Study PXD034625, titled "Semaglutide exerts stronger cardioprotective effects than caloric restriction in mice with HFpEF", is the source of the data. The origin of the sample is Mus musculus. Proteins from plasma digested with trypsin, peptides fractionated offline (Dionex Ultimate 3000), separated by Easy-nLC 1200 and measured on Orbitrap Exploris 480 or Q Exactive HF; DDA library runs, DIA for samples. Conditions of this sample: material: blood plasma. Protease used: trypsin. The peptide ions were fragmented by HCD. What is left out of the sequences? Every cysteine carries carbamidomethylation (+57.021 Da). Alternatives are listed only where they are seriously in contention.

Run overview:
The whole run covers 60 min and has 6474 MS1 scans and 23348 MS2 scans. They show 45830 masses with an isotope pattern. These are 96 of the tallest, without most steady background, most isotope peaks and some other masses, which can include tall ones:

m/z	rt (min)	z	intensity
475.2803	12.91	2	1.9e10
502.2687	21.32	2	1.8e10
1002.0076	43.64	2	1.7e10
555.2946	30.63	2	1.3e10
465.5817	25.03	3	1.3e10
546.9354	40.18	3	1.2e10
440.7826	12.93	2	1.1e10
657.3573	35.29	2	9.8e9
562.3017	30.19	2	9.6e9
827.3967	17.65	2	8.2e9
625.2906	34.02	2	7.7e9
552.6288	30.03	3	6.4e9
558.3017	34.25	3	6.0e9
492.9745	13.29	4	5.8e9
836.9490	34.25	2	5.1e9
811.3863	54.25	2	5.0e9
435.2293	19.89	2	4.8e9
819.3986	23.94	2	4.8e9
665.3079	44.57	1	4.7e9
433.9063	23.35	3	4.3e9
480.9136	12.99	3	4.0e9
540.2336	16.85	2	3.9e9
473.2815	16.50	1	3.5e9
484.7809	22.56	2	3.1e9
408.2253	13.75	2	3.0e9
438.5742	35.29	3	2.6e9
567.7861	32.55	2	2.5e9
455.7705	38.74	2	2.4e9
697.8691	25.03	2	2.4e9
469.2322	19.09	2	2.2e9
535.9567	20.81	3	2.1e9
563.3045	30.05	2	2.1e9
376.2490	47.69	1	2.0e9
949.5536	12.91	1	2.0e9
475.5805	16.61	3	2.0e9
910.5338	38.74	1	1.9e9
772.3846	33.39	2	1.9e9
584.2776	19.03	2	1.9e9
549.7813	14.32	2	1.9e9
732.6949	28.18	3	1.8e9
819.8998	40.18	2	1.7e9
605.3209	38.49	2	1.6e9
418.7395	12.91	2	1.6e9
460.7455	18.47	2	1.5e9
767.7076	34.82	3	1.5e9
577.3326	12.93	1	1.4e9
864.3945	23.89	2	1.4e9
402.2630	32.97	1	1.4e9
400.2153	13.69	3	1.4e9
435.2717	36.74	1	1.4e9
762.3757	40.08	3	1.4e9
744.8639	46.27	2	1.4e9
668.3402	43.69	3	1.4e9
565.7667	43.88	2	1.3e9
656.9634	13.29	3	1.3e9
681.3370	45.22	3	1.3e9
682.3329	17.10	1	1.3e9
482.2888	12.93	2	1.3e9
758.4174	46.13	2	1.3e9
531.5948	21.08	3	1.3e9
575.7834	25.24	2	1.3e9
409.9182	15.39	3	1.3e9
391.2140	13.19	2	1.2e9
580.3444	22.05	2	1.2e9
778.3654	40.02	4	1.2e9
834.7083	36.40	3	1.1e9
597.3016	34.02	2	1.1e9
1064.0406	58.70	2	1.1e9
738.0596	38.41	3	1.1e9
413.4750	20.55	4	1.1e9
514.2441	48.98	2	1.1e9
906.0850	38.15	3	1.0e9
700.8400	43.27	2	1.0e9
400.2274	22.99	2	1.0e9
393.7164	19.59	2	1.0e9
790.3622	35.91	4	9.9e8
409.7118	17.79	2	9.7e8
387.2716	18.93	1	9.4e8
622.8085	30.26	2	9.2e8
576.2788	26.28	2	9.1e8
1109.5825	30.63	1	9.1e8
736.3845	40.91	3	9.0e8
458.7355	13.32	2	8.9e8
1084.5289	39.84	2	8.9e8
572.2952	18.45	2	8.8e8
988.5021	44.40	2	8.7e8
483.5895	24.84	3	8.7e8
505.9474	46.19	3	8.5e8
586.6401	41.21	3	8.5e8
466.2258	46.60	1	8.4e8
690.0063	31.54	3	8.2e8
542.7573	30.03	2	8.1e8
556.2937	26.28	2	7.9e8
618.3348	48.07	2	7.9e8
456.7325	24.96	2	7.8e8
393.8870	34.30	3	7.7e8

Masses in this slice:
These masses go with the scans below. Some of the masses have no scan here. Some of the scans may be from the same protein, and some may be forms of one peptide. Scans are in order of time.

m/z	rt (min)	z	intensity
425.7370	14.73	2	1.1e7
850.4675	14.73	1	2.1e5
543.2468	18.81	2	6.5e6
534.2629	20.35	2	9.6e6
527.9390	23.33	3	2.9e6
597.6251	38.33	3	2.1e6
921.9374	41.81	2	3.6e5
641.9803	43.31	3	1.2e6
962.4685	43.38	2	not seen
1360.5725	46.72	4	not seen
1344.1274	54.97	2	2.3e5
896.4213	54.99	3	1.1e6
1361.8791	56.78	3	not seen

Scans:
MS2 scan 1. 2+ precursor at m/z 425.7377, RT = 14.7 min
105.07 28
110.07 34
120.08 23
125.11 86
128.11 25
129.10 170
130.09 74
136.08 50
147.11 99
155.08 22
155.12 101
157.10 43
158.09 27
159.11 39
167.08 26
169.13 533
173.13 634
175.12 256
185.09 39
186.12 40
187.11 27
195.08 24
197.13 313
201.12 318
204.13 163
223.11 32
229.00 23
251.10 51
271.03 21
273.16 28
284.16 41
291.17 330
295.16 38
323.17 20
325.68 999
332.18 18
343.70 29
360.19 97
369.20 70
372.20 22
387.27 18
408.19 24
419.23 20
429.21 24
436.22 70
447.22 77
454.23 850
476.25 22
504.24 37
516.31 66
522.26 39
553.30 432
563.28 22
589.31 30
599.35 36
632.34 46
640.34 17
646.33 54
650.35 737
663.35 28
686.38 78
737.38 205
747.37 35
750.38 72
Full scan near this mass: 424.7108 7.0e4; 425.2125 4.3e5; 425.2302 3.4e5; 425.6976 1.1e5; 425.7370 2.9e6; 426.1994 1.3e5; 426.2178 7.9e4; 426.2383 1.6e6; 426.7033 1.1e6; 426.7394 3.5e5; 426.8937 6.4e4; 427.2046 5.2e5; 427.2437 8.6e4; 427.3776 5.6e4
Interpretation: LSPVYSGK - very strong, 99%
Peak annotations: y1-H2O 129.10, y1-NH3 130.09, imm(Y) 136.08, y1 147.11, internal-SP-CO 157.10, internal-SP-H2O 167.08, internal-PV-CO 169.13, a2 173.13, internal-SP 185.09, y2-H2O 186.12, y2-NH3 187.11, internal-PV 197.13, b2 201.12, y2 204.13, internal-YS-CO 223.11, internal-YS 251.10, y3-H2O 273.16, internal-SPV 284.16, y3 291.17, y6++ 325.68, y7-H2O++ 360.19, y7++ 369.20, y4-H2O 436.22, internal-SPVY 447.22, y4 454.23, internal-PVYSG 504.24, y5 553.30, y6-H2O 632.34, y6 650.35, y7 737.38

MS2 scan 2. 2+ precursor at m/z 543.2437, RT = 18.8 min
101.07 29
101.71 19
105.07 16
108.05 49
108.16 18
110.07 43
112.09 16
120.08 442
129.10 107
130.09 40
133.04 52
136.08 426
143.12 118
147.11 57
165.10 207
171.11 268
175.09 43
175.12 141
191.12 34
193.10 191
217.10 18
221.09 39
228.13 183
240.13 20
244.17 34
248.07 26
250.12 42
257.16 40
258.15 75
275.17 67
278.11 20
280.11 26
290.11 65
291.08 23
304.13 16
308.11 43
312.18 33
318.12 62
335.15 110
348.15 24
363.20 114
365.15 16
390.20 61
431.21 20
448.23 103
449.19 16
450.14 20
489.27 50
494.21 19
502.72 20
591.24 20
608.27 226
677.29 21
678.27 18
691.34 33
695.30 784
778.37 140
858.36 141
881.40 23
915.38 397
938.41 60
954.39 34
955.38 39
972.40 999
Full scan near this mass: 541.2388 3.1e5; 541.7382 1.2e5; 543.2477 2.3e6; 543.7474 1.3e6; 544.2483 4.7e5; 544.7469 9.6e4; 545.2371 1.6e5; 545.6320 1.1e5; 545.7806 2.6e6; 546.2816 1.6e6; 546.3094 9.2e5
Interpretation: LGGYSCICR - strong, 90%
Peak annotations: imm(R-NH3) 112.09, imm(C(cam)) 133.04, imm(Y) 136.08, a2 143.12, b2 171.11, y1 175.12, internal-GY-CO 193.10, internal-GY 221.09, b3 228.13, internal-SC 248.07, internal-GGY 278.11, y2-NH3 318.12, y2 335.15, y5++ 348.15, internal-GGYS 365.15, y3-NH3 431.21, y3 448.23, y7-H2O++ 449.19, y4-NH3 591.24, y4 608.27, y5-H2O 677.29, y5-NH3 678.27, y5 695.30, y6 858.36, y7 915.38, y8-H2O 954.39, y8-NH3 955.38, y8 972.40

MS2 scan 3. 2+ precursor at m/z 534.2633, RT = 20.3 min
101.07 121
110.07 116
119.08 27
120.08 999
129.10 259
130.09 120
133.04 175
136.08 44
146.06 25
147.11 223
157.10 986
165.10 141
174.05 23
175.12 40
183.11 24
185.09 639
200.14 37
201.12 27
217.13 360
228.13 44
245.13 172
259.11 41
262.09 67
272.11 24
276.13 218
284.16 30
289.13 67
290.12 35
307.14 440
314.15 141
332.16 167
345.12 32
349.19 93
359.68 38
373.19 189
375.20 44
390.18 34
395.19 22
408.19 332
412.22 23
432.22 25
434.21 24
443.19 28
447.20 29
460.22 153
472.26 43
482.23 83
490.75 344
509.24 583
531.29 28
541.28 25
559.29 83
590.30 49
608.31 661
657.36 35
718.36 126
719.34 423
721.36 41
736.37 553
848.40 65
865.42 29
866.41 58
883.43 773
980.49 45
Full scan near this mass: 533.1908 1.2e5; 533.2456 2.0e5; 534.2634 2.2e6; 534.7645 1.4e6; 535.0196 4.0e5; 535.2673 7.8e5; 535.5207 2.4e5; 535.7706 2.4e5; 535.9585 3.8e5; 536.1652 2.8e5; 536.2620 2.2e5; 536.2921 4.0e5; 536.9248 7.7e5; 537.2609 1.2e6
Interpretation: SPFQVTTCK - very strong, 99%
Peak annotations: imm(Q) 101.07, imm(F) 120.08, y1-H2O 129.10, y1-NH3 130.09, imm(C(cam)) 133.04, y1 147.11, a2 157.10, internal-VT-H2O 183.11, b2 185.09, internal-QV-CO 200.14, internal-VT 201.12, internal-PF-CO 217.13, internal-QV 228.13, internal-PF 245.13, internal-TC 262.09, internal-FQ 276.13, y2-H2O 289.13, y2-NH3 290.12, y2 307.14, b3-H2O 314.15, b3 332.16, y6-H2O++ 359.68, internal-PFQ 373.19, internal-FQV 375.20, y3-H2O 390.18, y3 408.19, a4 432.22, b4-NH3 443.19, b4 460.22, internal-PFQV 472.26, y8-NH3++ 482.23, y8++ 490.75, y4 509.24, a5 531.29, b5-H2O 541.28, b5 559.29, y5-H2O 590.30, y5 608.31, y6-H2O 718.36, y6-NH3 719.34, y6 736.37, y7-H2O 865.42, y7-NH3 866.41, y7 883.43, y8 980.49

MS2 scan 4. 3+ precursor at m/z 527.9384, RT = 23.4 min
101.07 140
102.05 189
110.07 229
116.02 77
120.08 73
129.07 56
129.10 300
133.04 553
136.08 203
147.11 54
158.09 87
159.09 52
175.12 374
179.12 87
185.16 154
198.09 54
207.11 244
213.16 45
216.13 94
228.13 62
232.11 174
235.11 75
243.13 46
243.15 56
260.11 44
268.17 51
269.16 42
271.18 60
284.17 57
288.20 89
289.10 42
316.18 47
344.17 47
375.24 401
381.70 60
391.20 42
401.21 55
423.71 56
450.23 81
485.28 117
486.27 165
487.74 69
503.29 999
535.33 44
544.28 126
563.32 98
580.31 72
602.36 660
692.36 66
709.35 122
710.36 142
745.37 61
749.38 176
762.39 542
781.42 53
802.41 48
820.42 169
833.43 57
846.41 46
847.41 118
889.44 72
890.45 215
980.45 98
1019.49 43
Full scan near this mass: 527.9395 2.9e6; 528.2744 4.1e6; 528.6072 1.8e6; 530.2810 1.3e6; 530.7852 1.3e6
Interpretation: SKAYLEGACVQSLR - very strong, 98%
Peak annotations: imm(Q) 101.07, imm(E) 102.05, internal-GA 129.07, imm(C(cam)) 133.04, imm(Y) 136.08, y1-NH3 158.09, y1 175.12, y3-H2O++ 179.12, internal-AY-CO 207.11, b2 216.13, internal-VQ 228.13, internal-CV-CO 232.11, internal-AY 235.11, internal-LE 243.13, y4-H2O++ 243.15, internal-CV 260.11, b3-H2O 269.16, y2-NH3 271.18, y2 288.20, internal-GAC 289.10, y3 375.24, y6++ 381.70, b4 450.23, y4-H2O 485.28, y4-NH3 486.27, y4 503.29, a5 535.33, b5 563.32, y5 602.36, b6 692.36, y6-NH3 745.37, b7 749.38, y6 762.39, b8-H2O 802.41, b8 820.42, y7 833.43, y8 890.45, b9 980.45, y9 1019.49

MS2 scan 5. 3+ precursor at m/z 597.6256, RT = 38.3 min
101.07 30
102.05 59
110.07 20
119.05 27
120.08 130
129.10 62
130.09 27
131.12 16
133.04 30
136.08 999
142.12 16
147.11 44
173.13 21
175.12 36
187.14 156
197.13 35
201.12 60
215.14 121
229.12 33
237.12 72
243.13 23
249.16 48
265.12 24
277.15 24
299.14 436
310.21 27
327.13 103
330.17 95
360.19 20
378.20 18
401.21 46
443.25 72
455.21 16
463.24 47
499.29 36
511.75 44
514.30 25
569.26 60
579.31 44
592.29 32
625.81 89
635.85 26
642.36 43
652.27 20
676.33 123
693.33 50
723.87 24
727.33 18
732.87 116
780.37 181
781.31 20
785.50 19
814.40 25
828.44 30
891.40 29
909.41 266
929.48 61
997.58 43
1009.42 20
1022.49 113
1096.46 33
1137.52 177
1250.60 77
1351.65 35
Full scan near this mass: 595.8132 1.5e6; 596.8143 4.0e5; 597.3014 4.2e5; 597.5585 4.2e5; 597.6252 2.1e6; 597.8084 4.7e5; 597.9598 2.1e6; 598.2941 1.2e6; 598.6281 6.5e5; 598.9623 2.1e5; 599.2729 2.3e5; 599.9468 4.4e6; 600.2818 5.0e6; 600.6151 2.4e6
Interpretation: YYLTLDIESTECRK - very strong, 99%
Peak annotations: imm(E) 102.05, y1-H2O 129.10, y1-NH3 130.09, imm(C(cam)) 133.04, imm(Y) 136.08, y1 147.11, internal-LT-CO 187.14, internal-LT-H2O 197.13, internal-LD-CO 201.12, internal-LT 215.14, internal-LD 229.12, internal-IE 243.13, internal-YL-CO 249.16, internal-YL 277.15, a2 299.14, b2 327.13, internal-TLD 330.17, internal-YLT-H2O 360.19, internal-YLT 378.20, internal-LTLD 443.25, y7++ 455.21, y3 463.24, y8++ 511.75, y9++ 569.26, y4 592.29, y10++ 625.81, y11++ 676.33, y5 693.33, y12-H2O++ 723.87, y12++ 732.87, y6 780.37, y13++ 814.40, y7-H2O 891.40, y7 909.41, y8 1022.49, y9 1137.52, y10 1250.60, y11 1351.65

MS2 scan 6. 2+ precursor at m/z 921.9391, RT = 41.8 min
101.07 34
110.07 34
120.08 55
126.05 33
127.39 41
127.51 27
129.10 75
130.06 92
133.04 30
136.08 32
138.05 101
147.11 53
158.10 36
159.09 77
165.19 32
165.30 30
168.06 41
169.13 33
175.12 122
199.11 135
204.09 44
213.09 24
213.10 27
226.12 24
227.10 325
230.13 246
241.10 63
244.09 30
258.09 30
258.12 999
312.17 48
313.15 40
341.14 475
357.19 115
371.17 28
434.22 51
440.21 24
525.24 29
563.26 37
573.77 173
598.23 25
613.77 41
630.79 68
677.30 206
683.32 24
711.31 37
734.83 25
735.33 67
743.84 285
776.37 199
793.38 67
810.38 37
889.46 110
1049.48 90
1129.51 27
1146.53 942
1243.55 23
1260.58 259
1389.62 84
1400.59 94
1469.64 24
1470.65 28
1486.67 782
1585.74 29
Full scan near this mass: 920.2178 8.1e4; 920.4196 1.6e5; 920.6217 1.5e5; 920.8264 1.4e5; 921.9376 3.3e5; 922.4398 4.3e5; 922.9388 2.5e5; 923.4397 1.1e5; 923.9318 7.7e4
Interpretation: WAVPENPCLVNECVR - very strong, 99%
Peak annotations: imm(C(cam)) 133.04, imm(W) 159.09, y1 175.12, internal-PE-CO 199.11, internal-PE 227.10, a2 230.13, internal-EN 244.09, internal-PC 258.09, b2 258.12, internal-PEN 341.14, b3 357.19, internal-PCL 371.17, y3 434.22, internal-VPEN 440.21, y8++ 525.24, y4 563.26, y9++ 573.77, internal-PENPC 598.23, y10++ 630.79, y5 677.30, internal-PENPCL 711.31, y12-H2O++ 734.83, y12-NH3++ 735.33, y12++ 743.84, y6 776.37, y13++ 793.38, y7 889.46, y8 1049.48, y9-NH3 1129.51, y9 1146.53, y10-NH3 1243.55, y10 1260.58, y11 1389.62, y12-NH3 1469.64, y12-NH3 13C 1470.65, y12 1486.67, y13 1585.74

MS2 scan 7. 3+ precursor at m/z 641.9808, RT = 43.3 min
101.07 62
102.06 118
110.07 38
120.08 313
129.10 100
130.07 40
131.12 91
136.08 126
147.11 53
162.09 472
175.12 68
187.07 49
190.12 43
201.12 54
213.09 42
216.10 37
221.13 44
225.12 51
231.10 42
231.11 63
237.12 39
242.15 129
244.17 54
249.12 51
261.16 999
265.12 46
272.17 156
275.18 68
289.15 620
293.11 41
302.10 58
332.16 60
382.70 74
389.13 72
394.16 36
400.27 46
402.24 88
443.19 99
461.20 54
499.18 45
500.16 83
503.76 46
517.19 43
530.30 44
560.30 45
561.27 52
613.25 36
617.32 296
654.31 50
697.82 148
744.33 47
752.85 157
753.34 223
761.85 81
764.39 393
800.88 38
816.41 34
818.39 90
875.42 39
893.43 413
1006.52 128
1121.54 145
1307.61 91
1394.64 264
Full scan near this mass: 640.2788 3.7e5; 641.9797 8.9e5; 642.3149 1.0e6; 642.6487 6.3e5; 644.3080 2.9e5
Interpretation: (+26.02)-VYIQSGEDIEFGCKPR - moderate, 80%
Peak annotations: imm(Q) 101.07, imm(E) 102.06, imm(F) 120.08, imm(Y) 136.08, y1 175.12, internal-GE 187.07, internal-QS 216.10, internal-IQ 242.15, a2 261.16, y2 272.17, b2 289.15, internal-GED 302.10, y6++ 382.70, internal-SGED 389.13, y3 400.27, b3 402.24, y8++ 503.76, b4 530.30, y4 560.30, y9++ 561.27, y11++ 654.31, y12++ 697.82, y13-H2O++ 752.85, y13-NH3++ 753.34, y13++ 761.85, y6 764.39, y14++ 818.39, y7 893.43, y8 1006.52, y9 1121.54, b11 1307.61, y12 1394.64

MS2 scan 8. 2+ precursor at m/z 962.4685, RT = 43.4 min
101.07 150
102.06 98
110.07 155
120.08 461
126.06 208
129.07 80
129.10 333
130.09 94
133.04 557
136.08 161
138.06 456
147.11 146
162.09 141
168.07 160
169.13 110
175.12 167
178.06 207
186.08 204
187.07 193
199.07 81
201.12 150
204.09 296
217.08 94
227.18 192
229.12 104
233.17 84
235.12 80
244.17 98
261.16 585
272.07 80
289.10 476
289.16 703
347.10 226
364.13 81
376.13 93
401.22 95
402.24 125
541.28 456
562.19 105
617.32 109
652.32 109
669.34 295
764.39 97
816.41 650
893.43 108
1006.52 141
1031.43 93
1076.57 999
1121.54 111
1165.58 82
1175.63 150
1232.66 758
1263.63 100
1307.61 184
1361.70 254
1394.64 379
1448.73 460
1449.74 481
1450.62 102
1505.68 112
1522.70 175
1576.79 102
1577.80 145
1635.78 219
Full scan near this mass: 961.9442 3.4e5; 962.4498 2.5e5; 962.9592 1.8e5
Interpretation: (+26.02)-VYIQSGEDIEFGCKPR - moderate, 80%
Peak annotations: imm(Q) 101.07, imm(E) 102.06, imm(F) 120.08, imm(C(cam)) 133.04, imm(Y) 136.08, y1 175.12, a2 261.16, b2 289.16, b3 402.24, y6 764.39, y7 893.43, y8 1006.52, y9 1121.54, b11 1307.61, y12 1394.64, y13-NH3 1505.68, y13 1522.70, y14 1635.78

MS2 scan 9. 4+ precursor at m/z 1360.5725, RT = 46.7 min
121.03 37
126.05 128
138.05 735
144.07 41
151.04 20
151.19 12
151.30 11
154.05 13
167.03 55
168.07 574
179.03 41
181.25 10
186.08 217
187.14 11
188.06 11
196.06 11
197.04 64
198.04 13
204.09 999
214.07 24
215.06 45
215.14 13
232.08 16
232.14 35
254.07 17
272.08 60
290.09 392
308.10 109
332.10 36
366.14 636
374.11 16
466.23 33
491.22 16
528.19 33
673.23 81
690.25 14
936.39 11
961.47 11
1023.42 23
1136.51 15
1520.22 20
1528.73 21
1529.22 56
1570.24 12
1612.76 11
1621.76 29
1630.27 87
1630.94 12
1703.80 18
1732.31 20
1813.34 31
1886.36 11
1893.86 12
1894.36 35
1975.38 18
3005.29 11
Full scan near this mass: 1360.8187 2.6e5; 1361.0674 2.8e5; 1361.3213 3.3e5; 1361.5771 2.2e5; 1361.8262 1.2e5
Interpretation: TLLSYYNQSAGGSHTIQVISGCEVGSDGR carrying about 2383 Da of N-glycan of unsettled composition - strong, 90%
Peak annotations: ox HexNAc fragment 138.05, ox HexNAc fragment 144.07, ox HexNAc-2H2O 168.07, ox HexNAc-H2O 186.08, a2 187.14, ox HexNAc 204.09, b2 215.14, y2 232.14, ox NeuGc-H2O 290.09, ox NeuGc 308.10, ox HexHexNAc 366.14, y5 491.22, ox Hex2HexNAc 528.19, y9 936.39, y10 1023.42, y11 1136.51, Y0++ 1528.73, Y0++ 13C 1529.22, Y1++ 1630.27, Y4++ 1893.86, Y4++ 13C 1894.36

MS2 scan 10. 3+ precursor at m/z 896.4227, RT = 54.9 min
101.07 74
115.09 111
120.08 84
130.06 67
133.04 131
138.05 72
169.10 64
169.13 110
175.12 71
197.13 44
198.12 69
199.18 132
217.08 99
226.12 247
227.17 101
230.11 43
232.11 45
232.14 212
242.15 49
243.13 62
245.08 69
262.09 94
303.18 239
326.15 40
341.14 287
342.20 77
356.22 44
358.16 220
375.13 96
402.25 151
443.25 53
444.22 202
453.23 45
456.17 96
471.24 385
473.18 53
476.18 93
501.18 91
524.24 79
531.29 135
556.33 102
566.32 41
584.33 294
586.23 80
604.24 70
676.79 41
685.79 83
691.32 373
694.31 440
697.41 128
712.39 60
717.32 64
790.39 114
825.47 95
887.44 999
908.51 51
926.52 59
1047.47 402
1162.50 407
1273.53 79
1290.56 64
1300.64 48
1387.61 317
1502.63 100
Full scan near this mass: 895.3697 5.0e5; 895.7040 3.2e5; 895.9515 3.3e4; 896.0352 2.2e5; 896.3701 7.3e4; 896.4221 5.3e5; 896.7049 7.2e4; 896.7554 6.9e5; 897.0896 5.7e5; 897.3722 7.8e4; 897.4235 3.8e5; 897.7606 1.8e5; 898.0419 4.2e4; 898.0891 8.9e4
Interpretation: ILDELLQTCVDPQDCPVCEVAGR - very strong, 99%
Peak annotations: imm(Q) 101.07, imm(C(cam)) 133.04, internal-PV-CO 169.13, y1 175.12, internal-PV 197.13, internal-PQ-CO 198.12, a2 199.18, internal-DE-CO 217.08, internal-PQ 226.12, b2 227.17, internal-QT 230.11, y2 232.14, internal-LQ 242.15, internal-EL 243.13, internal-DE 245.08, internal-TC 262.09, y3 303.18, internal-DPQ 341.14, b3 342.20, internal-ELL 356.22, internal-LDE 358.16, internal-CVD 375.13, y4 402.25, a4 443.25, y8++ 444.22, b4-H2O 453.23, internal-DPQD 456.17, b4 471.24, internal-TCVD 476.18, internal-PQDC 501.18, y9++ 524.24, y5 531.29, a5 556.33, b5-H2O 566.32, b5 584.33, y12-NH3++ 685.79, y6 691.32, y12++ 694.31, b6 697.41, y7 790.39, b7 825.47, y8 887.44, b8-H2O 908.51, b8 926.52, y9 1047.47, y10 1162.50, y11-NH3 1273.53, y11 1290.56, b11 1300.64, y12 1387.61, y13 1502.63

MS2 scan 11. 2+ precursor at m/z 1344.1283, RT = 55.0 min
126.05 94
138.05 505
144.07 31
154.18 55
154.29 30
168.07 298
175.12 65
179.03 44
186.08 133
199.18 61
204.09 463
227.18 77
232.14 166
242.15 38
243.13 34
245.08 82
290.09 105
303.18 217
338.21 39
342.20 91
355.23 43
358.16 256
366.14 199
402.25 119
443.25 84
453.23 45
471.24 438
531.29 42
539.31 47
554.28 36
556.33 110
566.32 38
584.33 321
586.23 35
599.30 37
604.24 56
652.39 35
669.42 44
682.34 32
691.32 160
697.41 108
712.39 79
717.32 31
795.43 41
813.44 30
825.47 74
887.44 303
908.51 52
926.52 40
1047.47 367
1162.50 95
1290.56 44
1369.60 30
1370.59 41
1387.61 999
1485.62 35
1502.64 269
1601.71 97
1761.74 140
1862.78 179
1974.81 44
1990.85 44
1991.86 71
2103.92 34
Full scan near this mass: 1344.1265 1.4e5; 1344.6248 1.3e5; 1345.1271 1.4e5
The same neutral mass as scan 10, at another charge and at about the same time. Recurring here: scan 10's y5, y6, y8, y9, y10, y11, y12 and y13.
Interpretation: ILDELLQTCVDPQDCPVCEVAGR - very strong, 99%
Peak annotations: y1 175.12, a2 199.18, b2 227.18, y2 232.14, internal-LQ 242.15, internal-EL 243.13, internal-DE 245.08, y3 303.18, b3 342.20, internal-LLQ 355.23, internal-LDE 358.16, y4 402.25, a4 443.25, b4-H2O 453.23, b4 471.24, y5 531.29, a5 556.33, b5-H2O 566.32, b5 584.33, a6 669.42, y6 691.32, b6 697.41, b7 825.47, y8 887.44, b8-H2O 908.51, b8 926.52, y9 1047.47, y10 1162.50, y11 1290.56, y12-H2O 1369.60, y12-NH3 1370.59, y12 1387.61, y13 1502.64, y14 1601.71, y15 1761.74, y16 1862.78, y17 1990.85, y17 13C 1991.86, y18 2103.92

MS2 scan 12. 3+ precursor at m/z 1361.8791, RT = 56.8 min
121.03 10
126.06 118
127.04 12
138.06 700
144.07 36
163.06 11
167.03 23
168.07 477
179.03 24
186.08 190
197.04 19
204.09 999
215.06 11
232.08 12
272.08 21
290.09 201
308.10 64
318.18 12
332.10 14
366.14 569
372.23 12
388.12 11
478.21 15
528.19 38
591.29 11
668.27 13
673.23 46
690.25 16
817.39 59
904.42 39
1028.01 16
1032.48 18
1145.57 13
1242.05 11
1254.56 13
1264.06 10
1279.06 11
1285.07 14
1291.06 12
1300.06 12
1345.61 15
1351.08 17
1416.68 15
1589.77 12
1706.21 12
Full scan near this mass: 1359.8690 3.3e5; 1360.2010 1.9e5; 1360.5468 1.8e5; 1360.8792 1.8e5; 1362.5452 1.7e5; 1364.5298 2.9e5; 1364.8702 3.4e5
Interpretation: no confident match

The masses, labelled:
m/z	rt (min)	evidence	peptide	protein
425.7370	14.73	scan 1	LSPVYSGK	Vwf
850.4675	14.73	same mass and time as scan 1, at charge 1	LSPVYSGK	Vwf
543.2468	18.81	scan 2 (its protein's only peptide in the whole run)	LGGYSCICR	Adgre5 (rests on one peptide)
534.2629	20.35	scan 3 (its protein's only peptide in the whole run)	SPFQVTTCK	Ang (rests on one peptide)
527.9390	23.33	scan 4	SKAYLEGACVQSLR	H2-Q4
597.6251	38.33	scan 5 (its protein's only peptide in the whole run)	YYLTLDIESTECRK	Cst6 (rests on one peptide)
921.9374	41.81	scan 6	WAVPENPCLVNECVR	Vwf
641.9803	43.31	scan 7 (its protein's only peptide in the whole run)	(+26.02)-VYIQSGEDIEFGCKPR (uncertain)	Cfhr1, if the peptide is right (rests on one peptide)
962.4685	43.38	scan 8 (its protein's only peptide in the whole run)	(+26.02)-VYIQSGEDIEFGCKPR (uncertain)	Cfhr1, if the peptide is right (rests on one peptide)
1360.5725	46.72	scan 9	TLLSYYNQSAGGSHTIQVISGCEVGSDGR with an N-glycan of about 2383 Da, composition not settled	H2-Q4
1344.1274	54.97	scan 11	ILDELLQTCVDPQDCPVCEVAGR	Vwf
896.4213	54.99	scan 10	ILDELLQTCVDPQDCPVCEVAGR	Vwf
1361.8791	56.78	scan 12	unknown	-

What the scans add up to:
- Scans 1, 6, 10 and 11: 3 peptides of von Willebrand factor (Vwf, Q8CIZ8). These scans cover residues 512-519, 1182-1204 and 2521-2535 of its 2813 residues.
- Scans 4 and 9: 2 peptides of Histocompatibility 2, Q region locus 4 (H2-Q4, Q8HWB2). These scans cover residues 129-157 and 205-218 of its 354 residues.